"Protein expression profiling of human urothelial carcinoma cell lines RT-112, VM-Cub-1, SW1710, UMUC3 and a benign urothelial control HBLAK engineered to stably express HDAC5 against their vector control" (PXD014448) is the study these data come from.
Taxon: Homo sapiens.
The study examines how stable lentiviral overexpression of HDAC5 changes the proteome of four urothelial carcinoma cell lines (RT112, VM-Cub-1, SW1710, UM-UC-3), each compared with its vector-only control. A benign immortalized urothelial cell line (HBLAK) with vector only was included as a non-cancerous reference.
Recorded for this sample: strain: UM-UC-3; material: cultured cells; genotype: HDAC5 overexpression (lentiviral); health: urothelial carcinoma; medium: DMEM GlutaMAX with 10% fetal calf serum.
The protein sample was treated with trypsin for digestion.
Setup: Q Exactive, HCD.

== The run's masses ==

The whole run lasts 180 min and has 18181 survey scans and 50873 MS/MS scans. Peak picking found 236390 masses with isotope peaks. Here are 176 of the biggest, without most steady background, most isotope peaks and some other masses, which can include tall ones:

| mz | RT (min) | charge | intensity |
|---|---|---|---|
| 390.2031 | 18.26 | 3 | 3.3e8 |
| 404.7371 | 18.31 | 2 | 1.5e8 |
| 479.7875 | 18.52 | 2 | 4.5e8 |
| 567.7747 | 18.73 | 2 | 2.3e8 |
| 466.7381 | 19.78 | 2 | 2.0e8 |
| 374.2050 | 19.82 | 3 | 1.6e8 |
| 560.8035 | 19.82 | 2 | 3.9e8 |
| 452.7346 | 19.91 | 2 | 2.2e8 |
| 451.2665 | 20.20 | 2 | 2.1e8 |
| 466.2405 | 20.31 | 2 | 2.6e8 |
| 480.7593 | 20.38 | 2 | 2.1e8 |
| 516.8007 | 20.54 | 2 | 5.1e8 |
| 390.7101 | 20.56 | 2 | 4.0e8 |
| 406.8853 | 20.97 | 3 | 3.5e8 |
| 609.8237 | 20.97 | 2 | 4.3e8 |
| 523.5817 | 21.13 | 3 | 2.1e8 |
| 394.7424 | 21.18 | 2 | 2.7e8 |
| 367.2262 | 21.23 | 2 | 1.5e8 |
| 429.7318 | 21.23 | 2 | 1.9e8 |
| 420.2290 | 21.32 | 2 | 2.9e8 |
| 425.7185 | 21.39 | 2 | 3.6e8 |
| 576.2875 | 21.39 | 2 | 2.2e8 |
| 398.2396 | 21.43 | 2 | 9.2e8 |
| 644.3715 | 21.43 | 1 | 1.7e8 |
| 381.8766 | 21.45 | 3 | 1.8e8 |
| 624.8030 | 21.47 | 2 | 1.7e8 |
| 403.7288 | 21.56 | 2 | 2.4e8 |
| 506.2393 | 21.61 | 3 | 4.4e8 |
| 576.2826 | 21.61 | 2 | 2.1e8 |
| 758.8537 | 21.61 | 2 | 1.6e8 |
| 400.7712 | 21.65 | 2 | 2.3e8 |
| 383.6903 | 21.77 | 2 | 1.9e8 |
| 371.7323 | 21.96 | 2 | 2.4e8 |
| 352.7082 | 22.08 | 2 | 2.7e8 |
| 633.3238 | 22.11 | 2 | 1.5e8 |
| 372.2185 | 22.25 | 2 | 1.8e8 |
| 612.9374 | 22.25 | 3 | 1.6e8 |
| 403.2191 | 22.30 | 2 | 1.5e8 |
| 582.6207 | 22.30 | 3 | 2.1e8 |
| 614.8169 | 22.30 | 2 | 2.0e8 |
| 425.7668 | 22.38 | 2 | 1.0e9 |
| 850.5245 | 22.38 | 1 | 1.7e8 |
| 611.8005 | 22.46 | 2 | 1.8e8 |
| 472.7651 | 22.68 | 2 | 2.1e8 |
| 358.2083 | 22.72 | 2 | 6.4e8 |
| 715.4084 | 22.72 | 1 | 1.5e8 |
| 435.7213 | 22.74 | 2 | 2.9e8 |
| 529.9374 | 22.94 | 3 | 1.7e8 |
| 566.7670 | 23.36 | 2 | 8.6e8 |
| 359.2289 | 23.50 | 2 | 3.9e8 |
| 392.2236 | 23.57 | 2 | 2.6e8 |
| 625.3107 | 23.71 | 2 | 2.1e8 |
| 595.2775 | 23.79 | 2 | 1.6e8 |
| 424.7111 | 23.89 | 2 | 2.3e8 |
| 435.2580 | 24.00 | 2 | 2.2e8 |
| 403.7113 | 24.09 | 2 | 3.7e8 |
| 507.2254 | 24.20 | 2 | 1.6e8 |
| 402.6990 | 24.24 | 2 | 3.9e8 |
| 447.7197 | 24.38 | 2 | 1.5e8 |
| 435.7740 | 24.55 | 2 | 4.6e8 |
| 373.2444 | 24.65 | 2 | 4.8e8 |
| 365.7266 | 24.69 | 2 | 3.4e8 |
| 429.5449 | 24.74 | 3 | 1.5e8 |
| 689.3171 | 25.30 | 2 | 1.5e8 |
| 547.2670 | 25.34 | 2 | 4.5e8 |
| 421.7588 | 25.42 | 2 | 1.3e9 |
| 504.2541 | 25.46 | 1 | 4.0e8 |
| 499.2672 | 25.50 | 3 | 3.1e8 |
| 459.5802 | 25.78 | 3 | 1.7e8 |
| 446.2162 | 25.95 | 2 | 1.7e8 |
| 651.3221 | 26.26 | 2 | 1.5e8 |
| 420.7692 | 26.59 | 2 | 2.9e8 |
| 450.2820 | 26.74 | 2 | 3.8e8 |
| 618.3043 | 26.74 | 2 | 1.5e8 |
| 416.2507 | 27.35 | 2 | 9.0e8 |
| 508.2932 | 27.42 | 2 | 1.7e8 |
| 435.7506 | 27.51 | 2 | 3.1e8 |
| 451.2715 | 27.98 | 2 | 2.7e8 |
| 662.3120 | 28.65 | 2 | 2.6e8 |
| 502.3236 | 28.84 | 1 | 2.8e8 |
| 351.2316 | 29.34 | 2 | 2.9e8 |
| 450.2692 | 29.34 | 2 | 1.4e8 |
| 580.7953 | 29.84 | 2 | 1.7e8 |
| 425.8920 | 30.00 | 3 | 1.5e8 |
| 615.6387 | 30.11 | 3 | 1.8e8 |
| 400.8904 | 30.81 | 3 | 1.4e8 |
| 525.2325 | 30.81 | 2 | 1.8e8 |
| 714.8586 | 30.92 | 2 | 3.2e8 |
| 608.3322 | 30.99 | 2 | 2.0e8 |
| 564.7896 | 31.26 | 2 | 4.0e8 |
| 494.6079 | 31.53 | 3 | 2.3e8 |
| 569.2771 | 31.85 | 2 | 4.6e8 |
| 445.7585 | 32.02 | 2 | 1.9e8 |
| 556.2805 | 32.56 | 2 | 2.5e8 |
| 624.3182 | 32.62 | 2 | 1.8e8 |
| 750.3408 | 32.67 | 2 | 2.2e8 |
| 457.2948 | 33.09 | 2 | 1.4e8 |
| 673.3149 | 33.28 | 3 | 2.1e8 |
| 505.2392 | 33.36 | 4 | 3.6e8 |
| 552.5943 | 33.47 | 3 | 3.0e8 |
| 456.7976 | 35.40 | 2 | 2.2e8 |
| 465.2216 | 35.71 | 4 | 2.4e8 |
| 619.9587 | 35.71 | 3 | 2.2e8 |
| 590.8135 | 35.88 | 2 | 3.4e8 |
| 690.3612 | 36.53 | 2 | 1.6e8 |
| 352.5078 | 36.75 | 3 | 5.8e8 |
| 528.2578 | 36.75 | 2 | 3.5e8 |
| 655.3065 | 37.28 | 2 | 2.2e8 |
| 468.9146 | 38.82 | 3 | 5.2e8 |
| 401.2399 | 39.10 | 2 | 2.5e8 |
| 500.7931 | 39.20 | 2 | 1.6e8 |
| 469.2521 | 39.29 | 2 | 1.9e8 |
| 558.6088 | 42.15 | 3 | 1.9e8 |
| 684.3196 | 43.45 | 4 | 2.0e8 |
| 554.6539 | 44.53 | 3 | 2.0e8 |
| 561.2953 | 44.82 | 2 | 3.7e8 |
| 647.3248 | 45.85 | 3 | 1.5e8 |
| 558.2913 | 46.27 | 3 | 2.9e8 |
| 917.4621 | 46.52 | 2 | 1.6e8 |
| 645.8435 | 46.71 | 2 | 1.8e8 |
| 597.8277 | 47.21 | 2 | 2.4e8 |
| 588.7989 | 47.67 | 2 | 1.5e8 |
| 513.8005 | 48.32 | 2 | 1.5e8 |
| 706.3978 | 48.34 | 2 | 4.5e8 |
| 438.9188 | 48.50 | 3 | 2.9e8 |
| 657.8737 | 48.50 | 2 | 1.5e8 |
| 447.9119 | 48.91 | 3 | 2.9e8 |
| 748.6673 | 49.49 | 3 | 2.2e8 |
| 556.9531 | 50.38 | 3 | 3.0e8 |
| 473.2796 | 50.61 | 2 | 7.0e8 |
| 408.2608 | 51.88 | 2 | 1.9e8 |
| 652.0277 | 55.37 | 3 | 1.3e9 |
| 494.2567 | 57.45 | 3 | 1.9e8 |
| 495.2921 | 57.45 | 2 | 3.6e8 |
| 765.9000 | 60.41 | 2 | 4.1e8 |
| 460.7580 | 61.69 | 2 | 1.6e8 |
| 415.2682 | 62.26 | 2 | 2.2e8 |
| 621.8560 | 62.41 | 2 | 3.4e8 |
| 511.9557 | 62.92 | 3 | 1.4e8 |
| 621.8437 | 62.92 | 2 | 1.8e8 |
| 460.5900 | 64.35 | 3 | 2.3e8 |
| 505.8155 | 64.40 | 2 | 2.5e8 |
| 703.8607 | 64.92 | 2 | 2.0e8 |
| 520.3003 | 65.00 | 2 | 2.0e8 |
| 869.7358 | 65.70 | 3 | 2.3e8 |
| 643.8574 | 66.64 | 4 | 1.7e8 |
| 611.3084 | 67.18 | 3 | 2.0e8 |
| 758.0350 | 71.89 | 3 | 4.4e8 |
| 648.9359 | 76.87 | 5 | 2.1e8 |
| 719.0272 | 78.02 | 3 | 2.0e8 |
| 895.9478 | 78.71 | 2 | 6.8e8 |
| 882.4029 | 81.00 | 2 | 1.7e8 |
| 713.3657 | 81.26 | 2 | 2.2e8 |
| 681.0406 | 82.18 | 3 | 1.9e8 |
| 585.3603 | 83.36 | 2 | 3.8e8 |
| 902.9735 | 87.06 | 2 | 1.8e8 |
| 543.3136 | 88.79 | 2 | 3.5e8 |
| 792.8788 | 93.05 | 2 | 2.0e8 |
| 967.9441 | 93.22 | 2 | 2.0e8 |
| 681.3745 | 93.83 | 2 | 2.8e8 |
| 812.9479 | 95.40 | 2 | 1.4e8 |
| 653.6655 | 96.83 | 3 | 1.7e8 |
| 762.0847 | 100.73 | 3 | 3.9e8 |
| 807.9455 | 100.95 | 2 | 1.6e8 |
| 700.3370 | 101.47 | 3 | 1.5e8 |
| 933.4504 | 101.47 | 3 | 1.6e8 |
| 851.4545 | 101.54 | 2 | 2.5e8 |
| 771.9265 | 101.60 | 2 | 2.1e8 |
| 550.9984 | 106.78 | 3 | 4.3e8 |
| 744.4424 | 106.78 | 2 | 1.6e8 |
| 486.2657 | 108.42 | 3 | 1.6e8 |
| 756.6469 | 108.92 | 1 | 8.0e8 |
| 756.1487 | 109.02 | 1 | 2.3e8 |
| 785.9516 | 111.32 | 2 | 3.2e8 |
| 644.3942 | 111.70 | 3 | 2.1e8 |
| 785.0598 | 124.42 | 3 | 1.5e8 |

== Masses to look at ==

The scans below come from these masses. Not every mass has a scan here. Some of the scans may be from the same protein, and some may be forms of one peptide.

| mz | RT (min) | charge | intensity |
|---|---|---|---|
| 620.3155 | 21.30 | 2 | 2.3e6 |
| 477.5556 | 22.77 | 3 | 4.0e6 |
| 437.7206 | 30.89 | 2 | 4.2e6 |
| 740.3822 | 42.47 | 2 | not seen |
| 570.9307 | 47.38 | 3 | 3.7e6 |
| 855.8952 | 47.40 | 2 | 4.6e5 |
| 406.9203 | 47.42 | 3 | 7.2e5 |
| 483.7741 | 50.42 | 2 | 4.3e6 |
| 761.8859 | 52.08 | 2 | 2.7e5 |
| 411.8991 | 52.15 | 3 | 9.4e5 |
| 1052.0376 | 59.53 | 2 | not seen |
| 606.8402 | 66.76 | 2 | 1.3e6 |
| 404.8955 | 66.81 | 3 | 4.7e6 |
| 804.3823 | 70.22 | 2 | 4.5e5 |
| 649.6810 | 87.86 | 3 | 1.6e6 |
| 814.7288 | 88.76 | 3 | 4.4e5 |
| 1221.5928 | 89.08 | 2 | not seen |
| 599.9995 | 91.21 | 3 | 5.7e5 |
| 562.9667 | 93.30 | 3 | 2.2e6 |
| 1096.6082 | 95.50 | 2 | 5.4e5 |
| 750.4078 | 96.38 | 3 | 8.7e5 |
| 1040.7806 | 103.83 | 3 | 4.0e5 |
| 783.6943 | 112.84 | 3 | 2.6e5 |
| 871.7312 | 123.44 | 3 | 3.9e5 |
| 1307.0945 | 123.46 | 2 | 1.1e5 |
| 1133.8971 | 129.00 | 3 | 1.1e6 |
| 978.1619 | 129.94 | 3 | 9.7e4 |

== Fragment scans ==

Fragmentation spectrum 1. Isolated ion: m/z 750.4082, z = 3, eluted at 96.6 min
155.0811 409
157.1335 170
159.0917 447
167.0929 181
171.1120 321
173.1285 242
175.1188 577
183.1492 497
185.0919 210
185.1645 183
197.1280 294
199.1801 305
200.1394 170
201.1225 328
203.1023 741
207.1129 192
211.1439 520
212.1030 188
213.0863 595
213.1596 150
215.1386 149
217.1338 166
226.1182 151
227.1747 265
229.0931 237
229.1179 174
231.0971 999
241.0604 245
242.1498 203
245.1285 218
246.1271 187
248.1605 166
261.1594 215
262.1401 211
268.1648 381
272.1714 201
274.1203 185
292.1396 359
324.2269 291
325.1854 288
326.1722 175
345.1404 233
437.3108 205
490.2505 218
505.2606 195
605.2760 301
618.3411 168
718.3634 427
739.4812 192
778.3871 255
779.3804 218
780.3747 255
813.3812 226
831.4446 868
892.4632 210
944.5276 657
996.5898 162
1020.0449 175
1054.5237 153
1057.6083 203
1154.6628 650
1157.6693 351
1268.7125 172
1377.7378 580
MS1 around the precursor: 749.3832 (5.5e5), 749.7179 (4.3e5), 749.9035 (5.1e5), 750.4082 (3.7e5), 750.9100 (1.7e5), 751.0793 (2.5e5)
Marked peaks: 171.1120 = b1, 175.1188 = y1, 268.1648 = b2, 325.1854 = b3, 813.3812 = y7, 1054.5237 = y9, 1377.7378 = y12
Peptide: [+57.0215]-IPGLLSPHPLLQLSYTATDR (long shot, 20%); alternatively IPGLLSPH[+57.0215]PLLQLSYTATDR (long shot, 15%)
The site of the modification is ambiguous.
Source protein: Fatty acid synthase (FASN, P49327), if the peptide is right

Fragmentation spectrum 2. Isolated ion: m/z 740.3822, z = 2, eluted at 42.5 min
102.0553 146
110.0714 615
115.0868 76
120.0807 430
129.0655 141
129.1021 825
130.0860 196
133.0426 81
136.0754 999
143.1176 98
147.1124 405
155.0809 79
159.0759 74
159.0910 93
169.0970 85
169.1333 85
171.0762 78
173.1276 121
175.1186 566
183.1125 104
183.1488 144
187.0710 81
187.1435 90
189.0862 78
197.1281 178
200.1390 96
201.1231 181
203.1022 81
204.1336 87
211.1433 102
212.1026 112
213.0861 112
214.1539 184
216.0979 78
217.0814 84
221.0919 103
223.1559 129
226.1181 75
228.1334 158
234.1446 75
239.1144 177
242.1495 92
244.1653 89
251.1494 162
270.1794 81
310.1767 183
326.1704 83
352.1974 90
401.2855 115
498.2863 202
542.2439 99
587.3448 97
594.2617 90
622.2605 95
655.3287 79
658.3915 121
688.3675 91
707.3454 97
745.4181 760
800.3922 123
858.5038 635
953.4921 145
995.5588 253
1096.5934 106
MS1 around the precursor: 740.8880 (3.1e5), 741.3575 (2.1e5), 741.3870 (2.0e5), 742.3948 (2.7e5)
Marked peaks: 102.0553 = imm E, 110.0714 = imm H, 129.0655 = internal AG, 136.0754 = imm Y, 159.0759 = internal SA, 173.1276 = internal LS-CO, 175.1186 = y1, 183.1125 = internal LS-H2O, 187.0710 = internal GE, 201.1231 = internal LS, 216.0979 = internal SAG, 221.0919 = b2, 223.1559 = internal HL-CO, 239.1144 = internal TH, 251.1494 = internal HL, 352.1974 = internal THL, 401.2855 = y3, 498.2863 = y9++, 587.3448 = y5, 594.2617 = a5, 622.2605 = b5, 658.3915 = y6, 745.4181 = y7, 858.5038 = y8, 995.5588 = y9
Peptide: YGYTHLSAGELLR (near certain, 99%)
Source protein: UMP-CMP kinase (CMPK1, P30085)

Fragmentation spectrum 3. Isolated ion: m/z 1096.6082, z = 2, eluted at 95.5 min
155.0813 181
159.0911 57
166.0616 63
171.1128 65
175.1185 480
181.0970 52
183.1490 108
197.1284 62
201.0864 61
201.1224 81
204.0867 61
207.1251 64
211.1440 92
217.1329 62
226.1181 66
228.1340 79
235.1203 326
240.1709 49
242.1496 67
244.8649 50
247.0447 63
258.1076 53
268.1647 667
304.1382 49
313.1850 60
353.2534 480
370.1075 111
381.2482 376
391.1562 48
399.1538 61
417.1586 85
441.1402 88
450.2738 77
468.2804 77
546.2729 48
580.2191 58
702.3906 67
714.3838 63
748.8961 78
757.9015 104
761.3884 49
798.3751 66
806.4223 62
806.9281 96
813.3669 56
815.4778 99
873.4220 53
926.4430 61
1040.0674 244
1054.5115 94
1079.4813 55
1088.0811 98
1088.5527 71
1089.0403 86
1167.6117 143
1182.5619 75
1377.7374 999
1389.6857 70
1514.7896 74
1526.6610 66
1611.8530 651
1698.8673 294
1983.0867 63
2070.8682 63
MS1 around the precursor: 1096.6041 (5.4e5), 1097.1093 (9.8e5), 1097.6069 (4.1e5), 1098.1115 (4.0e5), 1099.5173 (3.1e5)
Marked peaks: 155.0813 = internal PG, 171.1128 = internal GL, 175.1185 = y1, 183.1490 = a2, 201.1224 = internal LS, 207.1251 = internal PH-CO, 211.1440 = b2, 235.1203 = internal PH, 240.1709 = a3, 242.1496 = internal LQ, 268.1647 = b3, 353.2534 = a4, 381.2482 = b4, 468.2804 = internal PGLLS, 748.8961 = y13-H2O++, 757.9015 = y13++, 806.4223 = y14++, 806.9281 = y14++ isotope, 813.3669 = y7, 815.4778 = b8, 926.4430 = y8, 1040.0674 = y19++, 1054.5115 = y9, 1088.0811 = precursor-NH3++, 1167.6117 = y10, 1377.7374 = y12, 1514.7896 = y13, 1611.8530 = y14, 1698.8673 = y15
Peptide: IPGLLSPHPLLQLSYTATDR (near certain, 99%)
Source protein: Fatty acid synthase (FASN, P49327)

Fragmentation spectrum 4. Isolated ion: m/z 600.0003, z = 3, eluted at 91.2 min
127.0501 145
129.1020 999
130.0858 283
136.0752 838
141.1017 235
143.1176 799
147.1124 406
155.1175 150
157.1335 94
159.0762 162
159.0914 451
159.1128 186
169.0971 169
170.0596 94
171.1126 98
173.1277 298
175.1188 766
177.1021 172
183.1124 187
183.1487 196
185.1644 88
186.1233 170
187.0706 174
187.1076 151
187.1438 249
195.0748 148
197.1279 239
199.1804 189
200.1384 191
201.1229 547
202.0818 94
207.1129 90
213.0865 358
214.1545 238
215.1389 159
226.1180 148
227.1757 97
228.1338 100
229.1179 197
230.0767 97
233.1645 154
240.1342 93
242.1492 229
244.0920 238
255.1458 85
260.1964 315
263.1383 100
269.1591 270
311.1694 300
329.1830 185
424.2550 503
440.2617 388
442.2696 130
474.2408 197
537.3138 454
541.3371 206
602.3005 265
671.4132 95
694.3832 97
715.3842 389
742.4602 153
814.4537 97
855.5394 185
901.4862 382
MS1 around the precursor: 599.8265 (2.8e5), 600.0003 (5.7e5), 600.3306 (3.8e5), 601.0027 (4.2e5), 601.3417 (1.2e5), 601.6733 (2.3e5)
Marked peaks: 143.1176 = a1, 171.1126 = b1, 175.1188 = y1, 214.1545 = a2, 242.1492 = b2, 311.1694 = b3-H2O, 329.1830 = b3, 424.2550 = b4-H2O, 442.2696 = b4, 474.2408 = y4, 541.3371 = b5, 602.3005 = y5, 715.3842 = y6, 814.4537 = y7, 901.4862 = y8
Peptide: [+57.0215]-LASIVEQVSVLQNQGR (very likely, 90%)
Source protein: Delta-1-pyrroline-5-carboxylate synthase (ALDH18A1, P54886)

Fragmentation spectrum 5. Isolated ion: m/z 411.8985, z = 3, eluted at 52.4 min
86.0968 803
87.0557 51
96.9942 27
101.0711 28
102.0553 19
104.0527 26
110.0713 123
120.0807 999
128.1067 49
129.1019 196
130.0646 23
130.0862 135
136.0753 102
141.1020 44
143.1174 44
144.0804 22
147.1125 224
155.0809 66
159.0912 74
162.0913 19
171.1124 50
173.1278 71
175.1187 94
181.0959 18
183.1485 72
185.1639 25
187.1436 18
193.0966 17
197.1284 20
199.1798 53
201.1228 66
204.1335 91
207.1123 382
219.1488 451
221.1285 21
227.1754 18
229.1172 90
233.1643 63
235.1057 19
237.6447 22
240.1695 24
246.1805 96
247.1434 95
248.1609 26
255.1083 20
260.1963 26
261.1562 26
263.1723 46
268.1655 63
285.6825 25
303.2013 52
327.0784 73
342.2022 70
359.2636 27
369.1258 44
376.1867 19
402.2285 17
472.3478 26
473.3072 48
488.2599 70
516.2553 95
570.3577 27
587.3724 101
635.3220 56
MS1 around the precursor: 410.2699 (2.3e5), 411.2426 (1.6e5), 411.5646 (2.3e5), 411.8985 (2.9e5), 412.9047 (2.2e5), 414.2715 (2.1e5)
Marked peaks: nothing assigned
Peptide: unknown

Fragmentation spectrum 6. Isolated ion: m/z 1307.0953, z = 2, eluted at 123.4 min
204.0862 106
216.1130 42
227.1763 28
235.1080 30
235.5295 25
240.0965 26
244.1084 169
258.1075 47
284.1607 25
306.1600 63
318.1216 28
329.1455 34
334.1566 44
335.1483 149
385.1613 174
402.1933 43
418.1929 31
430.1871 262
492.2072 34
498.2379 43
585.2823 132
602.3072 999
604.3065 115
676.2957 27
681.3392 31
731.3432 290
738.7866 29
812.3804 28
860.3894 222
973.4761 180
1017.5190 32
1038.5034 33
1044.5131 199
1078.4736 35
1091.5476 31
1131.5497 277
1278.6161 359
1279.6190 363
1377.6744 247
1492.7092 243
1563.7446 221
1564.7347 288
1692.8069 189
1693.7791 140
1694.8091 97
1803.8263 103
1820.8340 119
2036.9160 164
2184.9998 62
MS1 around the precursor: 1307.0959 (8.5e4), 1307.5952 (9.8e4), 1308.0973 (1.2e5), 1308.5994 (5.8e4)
Marked peaks: 216.1130 = a2, 235.1080 = internal FS, 240.0965 = internal EQ-H2O, 244.1084 = b2, 258.1075 = internal EQ, 306.1600 = internal WF-CO, 318.1216 = y2-NH3, 329.1455 = internal QEA, 334.1566 = internal WF, 335.1483 = y2, 402.1933 = a3, 430.1871 = b3, 492.2072 = internal FSEQ, 585.2823 = y5-NH3, 602.3072 = y5, 731.3432 = y6, 860.3894 = y7, 973.4761 = y8, 1044.5131 = y9, 1131.5497 = y10, 1278.6161 = y11, 1279.6190 = y11 isotope, 1377.6744 = y12, 1492.7092 = y13, 1563.7446 = y14, 1564.7347 = y14 isotope, 1692.8069 = y15, 1803.8263 = y16-NH3, 1820.8340 = y16, 2036.9160 = y18
Peptide: GWWFSEQEADVFSALEEPAVC[+57.0215]R (near certain, 99%)
Source protein: Esterase OVCA2 (OVCA2, Q8WZ82)

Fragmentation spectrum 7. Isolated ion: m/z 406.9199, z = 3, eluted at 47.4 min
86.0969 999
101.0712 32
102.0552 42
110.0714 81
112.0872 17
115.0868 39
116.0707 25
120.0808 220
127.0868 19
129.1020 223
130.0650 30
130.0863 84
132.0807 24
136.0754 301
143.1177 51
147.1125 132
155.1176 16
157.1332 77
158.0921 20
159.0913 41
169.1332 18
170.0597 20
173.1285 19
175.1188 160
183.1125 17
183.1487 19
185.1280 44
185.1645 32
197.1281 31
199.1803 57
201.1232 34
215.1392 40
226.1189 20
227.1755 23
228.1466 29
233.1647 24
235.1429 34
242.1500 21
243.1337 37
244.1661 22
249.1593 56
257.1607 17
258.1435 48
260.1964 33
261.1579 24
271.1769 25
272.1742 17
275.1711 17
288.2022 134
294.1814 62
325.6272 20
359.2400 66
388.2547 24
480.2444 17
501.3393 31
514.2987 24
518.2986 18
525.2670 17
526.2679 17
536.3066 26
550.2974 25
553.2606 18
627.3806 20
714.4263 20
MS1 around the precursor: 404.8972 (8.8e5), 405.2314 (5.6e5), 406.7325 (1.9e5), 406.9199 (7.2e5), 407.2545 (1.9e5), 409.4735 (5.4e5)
Marked peaks: 86.0969 = imm L/I, 101.0712 = imm Q, 102.0552 = imm E, 120.0808 = imm F, 129.1020 = y1-H2O, 130.0863 = y1-NH3, 147.1125 = y1, 257.1607 = y2-H2O, 258.1435 = y2-NH3, 275.1711 = y2, 388.2547 = y3, 501.3393 = y4, 518.2986 = b4
Peptide: LKEFSILLQK (very likely, 90%); alternatively LLEKFSLIQK (long shot, 10%)
More than one sequence is compatible with the scan.
Source protein: Dystonin (DST, Q03001)

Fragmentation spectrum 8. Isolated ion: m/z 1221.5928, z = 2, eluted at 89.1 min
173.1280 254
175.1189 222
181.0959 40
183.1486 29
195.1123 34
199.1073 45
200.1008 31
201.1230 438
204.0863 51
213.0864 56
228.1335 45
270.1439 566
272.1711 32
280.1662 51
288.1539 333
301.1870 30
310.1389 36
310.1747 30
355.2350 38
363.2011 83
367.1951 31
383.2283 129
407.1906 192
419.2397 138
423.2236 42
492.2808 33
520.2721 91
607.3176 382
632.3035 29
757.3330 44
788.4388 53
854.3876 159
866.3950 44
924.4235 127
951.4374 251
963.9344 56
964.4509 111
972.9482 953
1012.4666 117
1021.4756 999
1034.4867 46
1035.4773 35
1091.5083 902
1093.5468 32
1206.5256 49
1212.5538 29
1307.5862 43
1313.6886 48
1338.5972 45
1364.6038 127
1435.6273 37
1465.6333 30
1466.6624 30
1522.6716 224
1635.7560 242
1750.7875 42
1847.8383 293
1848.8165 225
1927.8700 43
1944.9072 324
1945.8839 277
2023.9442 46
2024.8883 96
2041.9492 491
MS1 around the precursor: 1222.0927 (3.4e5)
Marked peaks: 173.1280 = a2, 175.1189 = y1, 195.1123 = internal PP, 201.1230 = b2, 213.0864 = internal PD, 270.1439 = b3-H2O, 288.1539 = b3, 310.1389 = internal PPD, 383.2283 = b4-H2O, 407.1906 = internal PPPD, 419.2397 = y3, 423.2236 = internal PPDL, 520.2721 = internal PPPDL, 607.3176 = y5, 866.3950 = y8, 924.4235 = y19++, 963.9344 = y20-H2O++, 972.9482 = y20++, 1012.4666 = y21-H2O++, 1021.4756 = y21++, 1034.4867 = y10, 1091.5083 = y11, 1206.5256 = y12, 1307.5862 = y13, 1364.6038 = y14, 1522.6716 = y16, 1635.7560 = y17, 1750.7875 = y18, 1847.8383 = y19, 1927.8700 = y20-NH3, 1944.9072 = y20, 2023.9442 = b22, 2041.9492 = y21
Peptide: TVSLPPPDLGTGTDGPAGSDTSPFR (near certain, 99%)
Source protein: tRNA (adenine(58)-N(1))-methyltransferase catalytic subunit TRMT61A (TRMT61A, Q96FX7)

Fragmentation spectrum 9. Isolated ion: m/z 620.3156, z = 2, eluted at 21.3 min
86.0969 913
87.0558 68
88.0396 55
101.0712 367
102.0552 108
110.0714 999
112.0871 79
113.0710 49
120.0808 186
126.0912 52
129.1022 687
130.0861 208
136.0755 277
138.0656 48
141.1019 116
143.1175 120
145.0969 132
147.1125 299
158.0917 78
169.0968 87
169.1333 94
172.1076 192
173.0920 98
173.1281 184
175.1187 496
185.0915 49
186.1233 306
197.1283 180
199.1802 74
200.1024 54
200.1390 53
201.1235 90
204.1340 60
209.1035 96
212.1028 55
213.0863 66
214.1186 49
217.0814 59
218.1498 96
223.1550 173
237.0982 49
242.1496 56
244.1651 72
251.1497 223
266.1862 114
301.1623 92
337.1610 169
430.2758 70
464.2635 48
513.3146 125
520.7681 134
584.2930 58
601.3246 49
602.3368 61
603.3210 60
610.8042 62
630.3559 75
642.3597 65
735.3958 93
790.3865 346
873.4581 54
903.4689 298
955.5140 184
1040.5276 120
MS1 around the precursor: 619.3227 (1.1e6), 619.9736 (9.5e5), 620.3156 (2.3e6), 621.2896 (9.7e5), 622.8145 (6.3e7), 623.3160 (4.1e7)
Marked peaks: 86.0969 = imm L/I, 101.0712 = a1, 102.0552 = imm E, 110.0714 = imm H, 112.0871 = imm R-NH3, 158.0917 = y1-NH3, 172.1076 = a2, 175.1187 = y1, 200.1024 = b2, 209.1035 = internal AH, 223.1550 = internal HL-CO, 251.1497 = internal HL, 337.1610 = b3, 430.2758 = y4, 520.7681 = y9++, 630.3559 = y6, 790.3865 = y7, 903.4689 = y8, 1040.5276 = y9
Peptide: [+57.0215]-AAHLC[+57.0215]AEAALR (toss-up, 60%)
Source protein: Proliferation-associated protein 2G4 (PA2G4, Q9UQ80), if the peptide is right

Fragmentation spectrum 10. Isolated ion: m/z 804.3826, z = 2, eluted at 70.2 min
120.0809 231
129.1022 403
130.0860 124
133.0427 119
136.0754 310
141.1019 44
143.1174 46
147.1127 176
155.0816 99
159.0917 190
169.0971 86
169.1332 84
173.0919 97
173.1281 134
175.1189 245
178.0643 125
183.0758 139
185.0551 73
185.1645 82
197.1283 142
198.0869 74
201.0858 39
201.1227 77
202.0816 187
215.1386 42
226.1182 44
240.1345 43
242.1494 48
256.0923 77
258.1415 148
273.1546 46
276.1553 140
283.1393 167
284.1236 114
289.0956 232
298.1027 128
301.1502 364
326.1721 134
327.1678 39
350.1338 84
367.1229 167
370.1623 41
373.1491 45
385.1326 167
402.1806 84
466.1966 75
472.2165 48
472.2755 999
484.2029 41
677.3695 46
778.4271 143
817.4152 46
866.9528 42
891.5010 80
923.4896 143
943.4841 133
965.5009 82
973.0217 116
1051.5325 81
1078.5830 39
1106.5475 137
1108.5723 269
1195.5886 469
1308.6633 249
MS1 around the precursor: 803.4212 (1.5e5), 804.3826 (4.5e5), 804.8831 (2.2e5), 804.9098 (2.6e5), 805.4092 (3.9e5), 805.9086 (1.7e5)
Marked peaks: 129.1022 = y1-H2O, 130.0860 = y1-NH3, 136.0754 = imm Y, 147.1127 = y1, 159.0917 = imm W, 173.0919 = a2, 183.0758 = b2-H2O, 201.0858 = b2, 258.1415 = y2-H2O, 276.1553 = y2, 298.1027 = b3-H2O, 326.1721 = internal PVE, 350.1338 = internal YGE, 373.1491 = internal GEW, 385.1326 = b4-H2O, 472.2165 = internal GEWV, 472.2755 = y4, 484.2029 = b5-H2O, 943.4841 = y8, 1106.5475 = y9
Peptide: EADSVYGEWVPVEK (very likely, 90%)
Source protein: Protein SON (SON, P18583)

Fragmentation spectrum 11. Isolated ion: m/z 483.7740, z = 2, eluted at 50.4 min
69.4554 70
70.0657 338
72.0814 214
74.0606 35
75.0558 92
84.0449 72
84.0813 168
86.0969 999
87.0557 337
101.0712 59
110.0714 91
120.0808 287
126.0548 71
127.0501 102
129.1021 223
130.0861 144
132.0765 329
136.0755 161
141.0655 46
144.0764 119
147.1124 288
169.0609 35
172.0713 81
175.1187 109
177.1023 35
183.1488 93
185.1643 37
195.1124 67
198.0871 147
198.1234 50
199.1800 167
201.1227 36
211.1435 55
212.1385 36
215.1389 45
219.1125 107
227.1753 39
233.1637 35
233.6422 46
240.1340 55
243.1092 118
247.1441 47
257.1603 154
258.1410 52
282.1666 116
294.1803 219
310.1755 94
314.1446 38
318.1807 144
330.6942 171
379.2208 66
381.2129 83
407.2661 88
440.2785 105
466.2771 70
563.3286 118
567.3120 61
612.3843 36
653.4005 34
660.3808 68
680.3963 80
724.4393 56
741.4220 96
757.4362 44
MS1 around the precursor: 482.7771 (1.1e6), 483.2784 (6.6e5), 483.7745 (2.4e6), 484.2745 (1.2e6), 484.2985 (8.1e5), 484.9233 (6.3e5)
Marked peaks: 72.0814 = imm V, 84.0449 = imm Q-NH3, 84.0813 = imm K-NH3, 86.0969 = imm L/I, 87.0557 = a1, 101.0712 = imm Q, 120.0808 = imm F, 129.1021 = y1-H2O, 130.0861 = y1-NH3, 147.1124 = y1, 243.1092 = b2, 294.1803 = y2, 314.1446 = b3, 318.1807 = internal AFV, 407.2661 = y3, 653.4005 = y5, 724.4393 = y6
Peptide: [+57.0215]-GQAFVIFK (toss-up, 55%)
Source protein: U1 small nuclear ribonucleoprotein A (SNRPA, P09012) (or a close relative), if the peptide is right

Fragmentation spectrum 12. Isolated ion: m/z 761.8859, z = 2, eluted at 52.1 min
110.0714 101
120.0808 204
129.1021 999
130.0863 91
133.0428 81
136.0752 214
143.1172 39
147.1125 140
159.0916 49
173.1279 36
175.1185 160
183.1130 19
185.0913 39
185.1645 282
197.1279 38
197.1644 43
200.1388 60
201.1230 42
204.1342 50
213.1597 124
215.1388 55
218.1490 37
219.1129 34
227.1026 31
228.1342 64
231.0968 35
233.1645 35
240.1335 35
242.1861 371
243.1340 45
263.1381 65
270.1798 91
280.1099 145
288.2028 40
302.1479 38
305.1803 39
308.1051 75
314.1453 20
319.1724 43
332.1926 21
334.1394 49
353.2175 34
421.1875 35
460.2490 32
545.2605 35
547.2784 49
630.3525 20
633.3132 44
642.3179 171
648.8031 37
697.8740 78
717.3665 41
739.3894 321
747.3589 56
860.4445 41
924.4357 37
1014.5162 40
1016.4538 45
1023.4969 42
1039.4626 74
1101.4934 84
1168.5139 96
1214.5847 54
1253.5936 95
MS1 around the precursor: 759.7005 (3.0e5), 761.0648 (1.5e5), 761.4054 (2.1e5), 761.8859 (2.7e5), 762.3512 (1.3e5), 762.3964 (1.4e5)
Marked peaks: 129.1021 = a1, 130.0863 = y1-NH3, 136.0752 = imm Y, 147.1125 = y1, 197.1279 = internal IT-H2O, 200.1388 = y2-H2O, 201.1230 = y2-NH3, 215.1388 = internal IT, 218.1490 = y2, 228.1342 = internal LN, 231.0968 = internal TE, 242.1861 = a2, 270.1798 = b2, 305.1803 = y3, 314.1453 = internal NAQ, 353.2175 = b3-H2O, 633.3132 = y6, 747.3589 = y7, 860.4445 = y8, 1023.4969 = y9, 1253.5936 = y11
Peptide: [+57.0215]-VITEYLNAQESAK (likely, 70%)
Source protein: Staphylococcal nuclease domain-containing protein 1 (SND1, Q7KZF4), if the peptide is right

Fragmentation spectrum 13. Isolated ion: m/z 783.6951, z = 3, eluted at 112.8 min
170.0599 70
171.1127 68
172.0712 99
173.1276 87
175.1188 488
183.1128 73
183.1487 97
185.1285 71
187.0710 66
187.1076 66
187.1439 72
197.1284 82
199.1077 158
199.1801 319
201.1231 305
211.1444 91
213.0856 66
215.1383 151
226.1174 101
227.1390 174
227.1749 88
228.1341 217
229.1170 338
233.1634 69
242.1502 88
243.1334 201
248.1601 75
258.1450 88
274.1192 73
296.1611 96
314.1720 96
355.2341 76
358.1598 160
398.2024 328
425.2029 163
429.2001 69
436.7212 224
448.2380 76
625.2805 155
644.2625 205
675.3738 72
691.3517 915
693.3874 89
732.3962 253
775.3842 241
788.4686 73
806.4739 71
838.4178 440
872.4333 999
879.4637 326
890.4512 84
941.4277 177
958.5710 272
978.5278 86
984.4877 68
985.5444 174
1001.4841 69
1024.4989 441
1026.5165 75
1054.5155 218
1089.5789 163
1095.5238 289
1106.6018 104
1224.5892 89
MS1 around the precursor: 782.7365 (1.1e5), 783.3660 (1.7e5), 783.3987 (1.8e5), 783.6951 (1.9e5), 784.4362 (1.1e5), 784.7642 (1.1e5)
Marked peaks: 175.1188 = y1, 187.0710 = b2, 258.1450 = a3, 732.3962 = b7, 879.4637 = b8, 1026.5165 = b9
Peptide: ADVSFVLFFDC[+57.0215]NNEIC[+57.0215]IER picked at isotope +1 (long shot, 35%)
Source protein: UMP-CMP kinase (CMPK1, P30085), if the peptide is right

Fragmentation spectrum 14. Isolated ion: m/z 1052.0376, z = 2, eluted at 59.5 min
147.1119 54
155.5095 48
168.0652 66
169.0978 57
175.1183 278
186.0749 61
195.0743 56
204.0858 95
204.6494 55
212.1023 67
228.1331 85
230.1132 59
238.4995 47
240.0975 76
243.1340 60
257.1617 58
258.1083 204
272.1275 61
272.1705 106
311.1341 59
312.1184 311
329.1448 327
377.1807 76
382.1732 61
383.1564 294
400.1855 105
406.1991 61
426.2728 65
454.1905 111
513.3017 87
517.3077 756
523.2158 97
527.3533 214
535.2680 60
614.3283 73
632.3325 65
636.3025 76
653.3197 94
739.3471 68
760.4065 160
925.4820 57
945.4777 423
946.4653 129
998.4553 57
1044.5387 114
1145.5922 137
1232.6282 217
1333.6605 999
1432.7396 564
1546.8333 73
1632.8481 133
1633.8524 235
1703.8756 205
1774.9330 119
Marked peaks: 175.1183 = y1, 230.1132 = a2, 240.0975 = b2-H2O, 257.1617 = y2-NH3, 258.1083 = b2, 311.1341 = b3-H2O, 312.1184 = b3-NH3, 329.1448 = b3, 382.1732 = b4-H2O, 383.1564 = b4-NH3, 400.1855 = b4, 454.1905 = b5-NH3, 517.3077 = y5, 614.3283 = y6-H2O, 632.3325 = y6, 653.3197 = b7-H2O, 760.4065 = y7, 945.4777 = y9, 1044.5387 = y10, 1145.5922 = y11, 1232.6282 = y12, 1333.6605 = y13, 1432.7396 = y14, 1632.8481 = y16, 1633.8524 = y16 isotope, 1703.8756 = y17, 1774.9330 = y18
Peptide: QEAAASLVTSTVGQQN[+0.9840]GSVVR (near certain, 99%)
Source protein: Host cell factor 1 (HCFC1, P51610)

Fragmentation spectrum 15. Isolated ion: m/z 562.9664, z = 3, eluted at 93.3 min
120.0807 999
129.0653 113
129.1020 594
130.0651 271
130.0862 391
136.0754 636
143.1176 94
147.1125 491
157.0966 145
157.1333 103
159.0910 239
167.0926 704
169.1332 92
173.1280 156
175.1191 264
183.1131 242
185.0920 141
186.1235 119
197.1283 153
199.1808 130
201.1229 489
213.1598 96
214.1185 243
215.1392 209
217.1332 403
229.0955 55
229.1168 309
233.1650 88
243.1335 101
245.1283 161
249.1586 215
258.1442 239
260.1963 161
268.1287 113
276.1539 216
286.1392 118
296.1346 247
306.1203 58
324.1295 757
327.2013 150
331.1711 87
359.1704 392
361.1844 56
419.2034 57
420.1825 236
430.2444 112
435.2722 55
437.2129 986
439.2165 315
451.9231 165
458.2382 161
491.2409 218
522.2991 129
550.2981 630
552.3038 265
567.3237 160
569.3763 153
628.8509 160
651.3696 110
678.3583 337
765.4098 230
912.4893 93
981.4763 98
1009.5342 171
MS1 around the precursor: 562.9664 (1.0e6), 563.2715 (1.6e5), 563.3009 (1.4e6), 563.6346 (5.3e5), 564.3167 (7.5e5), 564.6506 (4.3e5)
Marked peaks: 120.0807 = imm F, 129.1020 = y1-H2O, 130.0862 = y1-NH3, 136.0754 = imm Y, 147.1125 = y1, 167.0926 = a1, 186.1235 = internal NV-CO, 213.1598 = internal VL, 214.1185 = internal NV, 215.1392 = internal EL-CO, 217.1332 = internal PF-CO, 243.1335 = internal EL, 245.1283 = internal PF, 258.1442 = y2-H2O, 276.1539 = y2, 296.1346 = a2, 306.1203 = b2-H2O, 324.1295 = b2, 327.2013 = internal NVL, 331.1711 = b5-NH3++, 359.1704 = internal PFN, 361.1844 = internal FNV, 419.2034 = b3-H2O, 437.2129 = b3, 439.2165 = y3, 458.2382 = internal PFNV, 522.2991 = a4, 550.2981 = b4, 552.3038 = y4, 651.3696 = y5, 678.3583 = b5, 765.4098 = y6, 912.4893 = y7, 1009.5342 = y8
Peptide: [+57.0215]-HELLQPFNVLYEK (likely, 70%)
Source protein: Proliferation-associated protein 2G4 (PA2G4, Q9UQ80), if the peptide is right

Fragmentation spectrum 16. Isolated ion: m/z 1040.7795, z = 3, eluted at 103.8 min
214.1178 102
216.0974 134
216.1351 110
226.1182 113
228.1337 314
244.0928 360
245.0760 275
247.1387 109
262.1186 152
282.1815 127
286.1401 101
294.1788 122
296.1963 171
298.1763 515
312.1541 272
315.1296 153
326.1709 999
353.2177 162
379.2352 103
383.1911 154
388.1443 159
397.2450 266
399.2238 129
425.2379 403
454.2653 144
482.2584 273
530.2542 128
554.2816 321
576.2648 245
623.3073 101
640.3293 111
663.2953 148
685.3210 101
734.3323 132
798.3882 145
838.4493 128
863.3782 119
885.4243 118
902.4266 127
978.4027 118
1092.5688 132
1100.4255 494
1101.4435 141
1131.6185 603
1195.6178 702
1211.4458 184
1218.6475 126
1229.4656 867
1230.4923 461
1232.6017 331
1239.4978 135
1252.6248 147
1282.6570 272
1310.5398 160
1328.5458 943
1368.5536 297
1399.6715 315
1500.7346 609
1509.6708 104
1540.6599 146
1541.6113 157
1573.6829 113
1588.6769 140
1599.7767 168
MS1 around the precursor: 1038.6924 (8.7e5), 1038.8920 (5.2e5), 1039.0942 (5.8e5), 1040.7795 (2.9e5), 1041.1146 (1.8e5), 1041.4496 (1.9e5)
Marked peaks: 282.1815 = b3, 312.1541 = internal VPD, 315.1296 = y3-H2O, 326.1709 = internal EVP, 353.2177 = b4, 425.2379 = internal VPDL, 454.2653 = b5, 554.2816 = internal PDLVE, 576.2648 = y5, 640.3293 = b7, 663.2953 = y6, 734.3323 = y7, 863.3782 = y8, 978.4027 = y9, 1100.4255 = b11, 1229.4656 = b12, 1239.4978 = y11, 1310.5398 = b13-H2O, 1328.5458 = b13, 1368.5536 = y12
Peptide: APLATGEDDDDEVPDLVENFDEASKN[+0.9840]EAN (likely, 70%); alternatively APLATGEDDDDEVPDLVENFDEASKNEAN[+0.9840] (long shot, 25%)
The site of the modification is ambiguous.
Source protein: Transcription factor BTF3 (BTF3, P20290)

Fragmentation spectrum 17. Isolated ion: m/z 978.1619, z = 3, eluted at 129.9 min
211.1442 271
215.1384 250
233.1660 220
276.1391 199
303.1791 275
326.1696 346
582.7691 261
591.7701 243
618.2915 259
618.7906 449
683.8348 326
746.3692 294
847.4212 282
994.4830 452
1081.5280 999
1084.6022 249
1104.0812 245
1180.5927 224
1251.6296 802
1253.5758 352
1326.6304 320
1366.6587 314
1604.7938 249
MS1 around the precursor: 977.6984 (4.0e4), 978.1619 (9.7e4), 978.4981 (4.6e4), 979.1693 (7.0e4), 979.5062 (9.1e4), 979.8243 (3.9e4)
Marked peaks: 303.1791 = y2, 582.7691 = b10-H2O++, 591.7701 = b10++, 618.2915 = b11-H2O++, 618.7906 = b11-NH3++, 683.8348 = b12++, 746.3692 = y6, 847.4212 = y7, 994.4830 = y8, 1081.5280 = y9, 1180.5927 = y10, 1251.6296 = y11, 1253.5758 = b11, 1366.6587 = b12
Peptide: C[+57.0215]LELKPDN[-17.0265]QTALMALAVSFTNESLQR (long shot, 20%); alternatively C[+57.0215]LELKPDNQ[-17.0265]TALMALAVSFTNESLQR (long shot, 20%)
The site of the modification is ambiguous.
Source protein: Peroxisomal targeting signal 1 receptor (PEX5, P50542), if the peptide is right

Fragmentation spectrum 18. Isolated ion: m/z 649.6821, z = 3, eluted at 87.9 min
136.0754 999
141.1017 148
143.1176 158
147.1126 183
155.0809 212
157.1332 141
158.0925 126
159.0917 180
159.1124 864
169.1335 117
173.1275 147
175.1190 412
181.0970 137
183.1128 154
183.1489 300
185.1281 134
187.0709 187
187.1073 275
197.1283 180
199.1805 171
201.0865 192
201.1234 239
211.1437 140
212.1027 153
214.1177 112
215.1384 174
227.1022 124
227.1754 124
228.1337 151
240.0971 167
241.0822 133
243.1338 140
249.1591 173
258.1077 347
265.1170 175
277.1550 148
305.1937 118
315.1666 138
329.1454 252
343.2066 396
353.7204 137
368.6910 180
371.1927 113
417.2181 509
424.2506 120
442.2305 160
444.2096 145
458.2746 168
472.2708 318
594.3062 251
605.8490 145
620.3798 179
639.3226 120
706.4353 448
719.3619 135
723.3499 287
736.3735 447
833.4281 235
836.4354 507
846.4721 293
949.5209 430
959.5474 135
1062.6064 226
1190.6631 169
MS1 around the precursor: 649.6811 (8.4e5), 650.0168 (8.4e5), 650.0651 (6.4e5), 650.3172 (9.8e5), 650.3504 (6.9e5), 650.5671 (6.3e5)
Marked peaks: 158.0925 = y1-NH3, 159.1124 = a2, 175.1190 = y1, 187.1073 = b2, 315.1666 = b3, 329.1454 = internal AEQ, 343.2066 = y3, 371.1927 = internal QEI, 442.2305 = internal QEIA, 444.2096 = b4, 594.3062 = y5, 723.3499 = y6, 836.4354 = y7, 949.5209 = y8, 1062.6064 = y9, 1190.6631 = y10
Peptide: SVQEIAEQLLLENHPAR (near certain, 99%)
Source protein: Dystonin (DST, Q03001)

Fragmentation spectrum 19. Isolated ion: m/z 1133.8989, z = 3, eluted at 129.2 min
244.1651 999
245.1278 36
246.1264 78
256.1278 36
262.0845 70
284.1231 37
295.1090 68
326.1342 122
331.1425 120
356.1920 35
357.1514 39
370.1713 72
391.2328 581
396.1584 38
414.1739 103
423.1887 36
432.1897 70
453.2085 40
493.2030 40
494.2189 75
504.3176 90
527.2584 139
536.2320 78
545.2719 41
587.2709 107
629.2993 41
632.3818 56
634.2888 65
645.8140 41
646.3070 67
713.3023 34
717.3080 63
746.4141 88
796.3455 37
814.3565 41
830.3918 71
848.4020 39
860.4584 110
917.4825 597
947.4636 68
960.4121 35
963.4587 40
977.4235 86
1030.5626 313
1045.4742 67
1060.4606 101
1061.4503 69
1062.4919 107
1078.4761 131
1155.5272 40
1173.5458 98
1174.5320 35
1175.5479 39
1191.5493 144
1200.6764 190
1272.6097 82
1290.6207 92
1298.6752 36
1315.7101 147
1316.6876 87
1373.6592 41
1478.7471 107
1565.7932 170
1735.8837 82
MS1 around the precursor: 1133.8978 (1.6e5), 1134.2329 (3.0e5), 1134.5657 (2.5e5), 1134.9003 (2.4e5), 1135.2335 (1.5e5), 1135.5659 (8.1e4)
Marked peaks: 244.1651 = y2, 245.1278 = internal FP, 256.1278 = internal PAS, 262.0845 = internal TC[+57.0215], 284.1231 = internal DPA, 326.1342 = b3-H2O, 331.1425 = internal C[+57.0215]LG, 356.1920 = internal NQI, 357.1514 = internal NNQ, 370.1713 = internal PASN, 391.2328 = y3, 414.1739 = internal GNNQ, 423.1887 = b4-H2O, 432.1897 = internal TC[+57.0215]LG, 494.2189 = b5-H2O, 504.3176 = y4, 632.3818 = y5, 713.3023 = b7, 746.4141 = y6, 796.3455 = b8-H2O, 814.3565 = b8, 860.4584 = y7, 917.4825 = y8, 960.4121 = b9-NH3, 977.4235 = b9, 1030.5626 = y9, 1060.4606 = b10-H2O, 1061.4503 = b10-NH3, 1078.4761 = b10, 1173.5458 = b11-H2O, 1174.5320 = b11-NH3, 1191.5493 = b11, 1200.6764 = y11, 1272.6097 = b12-H2O, 1290.6207 = b12, 1298.6752 = y12-NH3, 1315.7101 = y12, 1373.6592 = b13-H2O, 1478.7471 = y13, 1565.7932 = y14, 1735.8837 = y16
Peptide: EVDPASNTYTLVTC[+57.0215]LGLSYDGLLGNNQIFPK (near certain, 99%)
Source protein: Melanoma-associated antigen 4 (MAGEA4, P43358)

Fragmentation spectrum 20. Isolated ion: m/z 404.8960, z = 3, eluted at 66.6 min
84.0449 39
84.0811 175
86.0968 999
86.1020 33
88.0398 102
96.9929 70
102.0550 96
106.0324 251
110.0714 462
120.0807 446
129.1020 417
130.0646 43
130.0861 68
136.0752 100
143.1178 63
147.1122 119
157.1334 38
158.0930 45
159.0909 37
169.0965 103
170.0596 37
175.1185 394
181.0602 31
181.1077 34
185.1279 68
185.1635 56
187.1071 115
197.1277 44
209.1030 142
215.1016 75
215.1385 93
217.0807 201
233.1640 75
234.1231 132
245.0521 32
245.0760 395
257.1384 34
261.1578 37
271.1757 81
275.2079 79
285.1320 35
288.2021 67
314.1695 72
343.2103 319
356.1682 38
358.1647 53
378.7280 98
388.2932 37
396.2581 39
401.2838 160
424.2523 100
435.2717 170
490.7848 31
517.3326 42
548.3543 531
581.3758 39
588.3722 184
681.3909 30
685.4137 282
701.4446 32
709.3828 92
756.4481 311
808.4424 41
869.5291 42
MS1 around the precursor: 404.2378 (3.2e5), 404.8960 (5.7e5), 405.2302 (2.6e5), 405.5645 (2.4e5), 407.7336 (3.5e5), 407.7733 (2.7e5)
Marked peaks: 84.0449 = imm E-H2O, 86.0968 = imm L/I, 88.0398 = imm D, 102.0550 = imm E, 110.0714 = imm H, 120.0807 = imm F, 157.1334 = internal LA-CO, 158.0930 = y1-NH3, 175.1185 = y1, 181.1077 = internal AH-CO, 185.1279 = internal LA, 187.1071 = a2, 209.1030 = internal AH, 215.1016 = b2, 217.0807 = internal DE-CO, 233.1640 = internal FL-CO, 245.0760 = internal DE, 257.1384 = internal HF-CO, 261.1578 = internal FL, 271.1757 = y2-NH3, 285.1320 = internal HF, 288.2021 = y2, 314.1695 = internal ELA, 343.2103 = y5++, 356.1682 = internal AHF, 378.7280 = y6++, 401.2838 = y3, 435.2717 = y7++, 490.7848 = y8-H2O++, 548.3543 = y4, 685.4137 = y5, 756.4481 = y6, 869.5291 = y7
Peptide: VDELAHFLLR (near certain, 99%)
Source protein: Melanoma-associated antigen 4 (MAGEA4, P43358)

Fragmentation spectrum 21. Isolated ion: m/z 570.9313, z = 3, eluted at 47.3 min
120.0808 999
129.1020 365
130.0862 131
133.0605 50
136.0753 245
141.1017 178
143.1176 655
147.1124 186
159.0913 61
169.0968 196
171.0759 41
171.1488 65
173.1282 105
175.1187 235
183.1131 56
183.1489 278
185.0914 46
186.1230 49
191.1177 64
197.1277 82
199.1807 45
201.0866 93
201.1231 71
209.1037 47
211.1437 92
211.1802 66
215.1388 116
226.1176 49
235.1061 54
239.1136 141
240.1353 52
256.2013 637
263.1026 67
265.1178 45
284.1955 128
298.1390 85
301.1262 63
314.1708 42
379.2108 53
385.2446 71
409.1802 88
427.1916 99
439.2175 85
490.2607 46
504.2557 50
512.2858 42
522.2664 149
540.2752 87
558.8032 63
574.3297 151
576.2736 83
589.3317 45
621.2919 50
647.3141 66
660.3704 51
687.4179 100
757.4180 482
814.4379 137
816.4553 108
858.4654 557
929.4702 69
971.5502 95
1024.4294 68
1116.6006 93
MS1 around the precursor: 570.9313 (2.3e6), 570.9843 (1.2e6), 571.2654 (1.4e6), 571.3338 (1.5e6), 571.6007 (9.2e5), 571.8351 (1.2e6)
Marked peaks: 120.0808 = imm F, 129.1020 = y1-H2O, 130.0862 = y1-NH3, 136.0753 = imm Y, 147.1124 = y1, 239.1136 = b2, 409.1802 = b4-H2O, 427.1916 = b4, 439.2175 = y3, 522.2664 = b5-H2O, 540.2752 = b5, 576.2736 = y4, 647.3141 = y5, 1024.4294 = y8
Peptide: HTTSIFDDFAHYEK (near certain, 99%)
Source protein: YTH domain-containing family protein 1 (YTHDF1, Q9BYJ9) (or a close relative)

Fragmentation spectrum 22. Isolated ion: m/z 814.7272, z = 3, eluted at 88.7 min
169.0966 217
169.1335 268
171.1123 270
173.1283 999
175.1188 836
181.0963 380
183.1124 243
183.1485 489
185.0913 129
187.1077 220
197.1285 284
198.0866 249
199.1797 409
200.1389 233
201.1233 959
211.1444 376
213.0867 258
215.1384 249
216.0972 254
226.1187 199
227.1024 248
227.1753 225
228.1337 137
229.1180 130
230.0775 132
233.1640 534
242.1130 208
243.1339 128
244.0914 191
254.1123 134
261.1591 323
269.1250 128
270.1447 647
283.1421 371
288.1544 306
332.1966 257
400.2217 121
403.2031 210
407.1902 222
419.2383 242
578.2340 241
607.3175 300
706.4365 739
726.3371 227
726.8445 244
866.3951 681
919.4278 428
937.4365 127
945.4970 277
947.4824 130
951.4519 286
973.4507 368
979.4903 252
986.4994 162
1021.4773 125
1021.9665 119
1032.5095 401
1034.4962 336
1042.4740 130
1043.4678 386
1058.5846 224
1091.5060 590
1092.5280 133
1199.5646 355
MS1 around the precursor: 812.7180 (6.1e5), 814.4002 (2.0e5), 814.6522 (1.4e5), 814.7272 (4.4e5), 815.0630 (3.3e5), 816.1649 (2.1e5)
Same neutral mass as scan 8, in a different charge state and at about the same time. The peaks in common include that scan's b3, y1, y3, y5, y8, y10, y11 and y21++.
Marked peaks: 173.1283 = a2, 175.1188 = y1, 183.1124 = b2-H2O, 198.0866 = internal GTG-H2O, 201.1233 = b2, 216.0972 = internal GTG, 226.1187 = internal GPA, 270.1447 = b3-H2O, 283.1421 = internal GPAG, 288.1544 = b3, 407.1902 = internal PPPD, 419.2383 = y3, 607.3175 = y5, 866.3951 = y8, 919.4278 = y9-H2O, 937.4365 = y9, 1021.4773 = y21++, 1034.4962 = y10, 1091.5060 = y11
Peptide: TVSLPPPDLGTGTDGPAGSDTSPFR (very likely, 90%)
Source protein: tRNA (adenine(58)-N(1))-methyltransferase catalytic subunit TRMT61A (TRMT61A, Q96FX7)

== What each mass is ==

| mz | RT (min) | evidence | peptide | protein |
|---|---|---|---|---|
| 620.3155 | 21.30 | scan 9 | [+57.0215]-AAHLC[+57.0215]AEAALR (uncertain) | PA2G4, if the peptide is right |
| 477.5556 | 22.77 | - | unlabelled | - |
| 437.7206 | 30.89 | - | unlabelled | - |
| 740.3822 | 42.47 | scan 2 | YGYTHLSAGELLR | CMPK1 |
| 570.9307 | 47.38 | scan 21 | HTTSIFDDFAHYEK | YTHDF1 (or a close relative) |
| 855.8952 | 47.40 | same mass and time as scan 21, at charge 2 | HTTSIFDDFAHYEK | YTHDF1 (or a close relative) |
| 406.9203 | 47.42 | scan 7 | LKEFSILLQK | DST |
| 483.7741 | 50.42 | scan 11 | [+57.0215]-GQAFVIFK (uncertain) | SNRPA (or a close relative), if the peptide is right |
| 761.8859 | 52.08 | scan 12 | [+57.0215]-VITEYLNAQESAK (uncertain) | SND1, if the peptide is right |
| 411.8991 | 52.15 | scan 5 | unlabelled | - |
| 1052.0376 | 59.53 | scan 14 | QEAAASLVTSTVGQQN[+0.9840]GSVVR | HCFC1 |
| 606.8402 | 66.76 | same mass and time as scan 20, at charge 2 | VDELAHFLLR | MAGEA4 |
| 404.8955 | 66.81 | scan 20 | VDELAHFLLR | MAGEA4 |
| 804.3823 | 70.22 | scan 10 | EADSVYGEWVPVEK | SON |
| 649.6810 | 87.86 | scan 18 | SVQEIAEQLLLENHPAR | DST |
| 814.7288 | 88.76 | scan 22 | TVSLPPPDLGTGTDGPAGSDTSPFR | TRMT61A |
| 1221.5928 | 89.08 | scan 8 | TVSLPPPDLGTGTDGPAGSDTSPFR | TRMT61A |
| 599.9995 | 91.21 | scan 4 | [+57.0215]-LASIVEQVSVLQNQGR | ALDH18A1 |
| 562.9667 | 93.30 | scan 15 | [+57.0215]-HELLQPFNVLYEK (uncertain) | PA2G4, if the peptide is right |
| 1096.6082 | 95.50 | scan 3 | IPGLLSPHPLLQLSYTATDR | FASN |
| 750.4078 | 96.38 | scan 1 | [+57.0215]-IPGLLSPHPLLQLSYTATDR (only a guess) | FASN, if the peptide is right |
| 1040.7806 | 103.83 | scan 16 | APLATGEDDDDEVPDLVENFDEASKN[+0.9840]EAN (site uncertain) | BTF3 |
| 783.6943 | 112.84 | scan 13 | ADVSFVLFFDC[+57.0215]NNEIC[+57.0215]IER picked at isotope +1 (only a guess) | CMPK1, if the peptide is right |
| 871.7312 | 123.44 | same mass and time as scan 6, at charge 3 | GWWFSEQEADVFSALEEPAVC[+57.0215]R | OVCA2 |
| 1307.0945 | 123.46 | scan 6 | GWWFSEQEADVFSALEEPAVC[+57.0215]R | OVCA2 |
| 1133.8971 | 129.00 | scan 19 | EVDPASNTYTLVTC[+57.0215]LGLSYDGLLGNNQIFPK | MAGEA4 |
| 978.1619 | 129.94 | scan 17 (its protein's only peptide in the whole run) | C[+57.0215]LELKPDN[-17.0265]QTALMALAVSFTNESLQR (only a guess) | PEX5, if the peptide is right (rests on one peptide) |

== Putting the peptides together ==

- Scans 7 and 18: 2 peptides of Dystonin (DST, Q03001). These scans cover residues 757-773 and 5290-5299 of its 7570 residues.
- Scans 19 and 20: 2 peptides of Melanoma-associated antigen 4 (MAGEA4, P43358). These scans cover residues 114-123 and 169-199 of its 317 residues.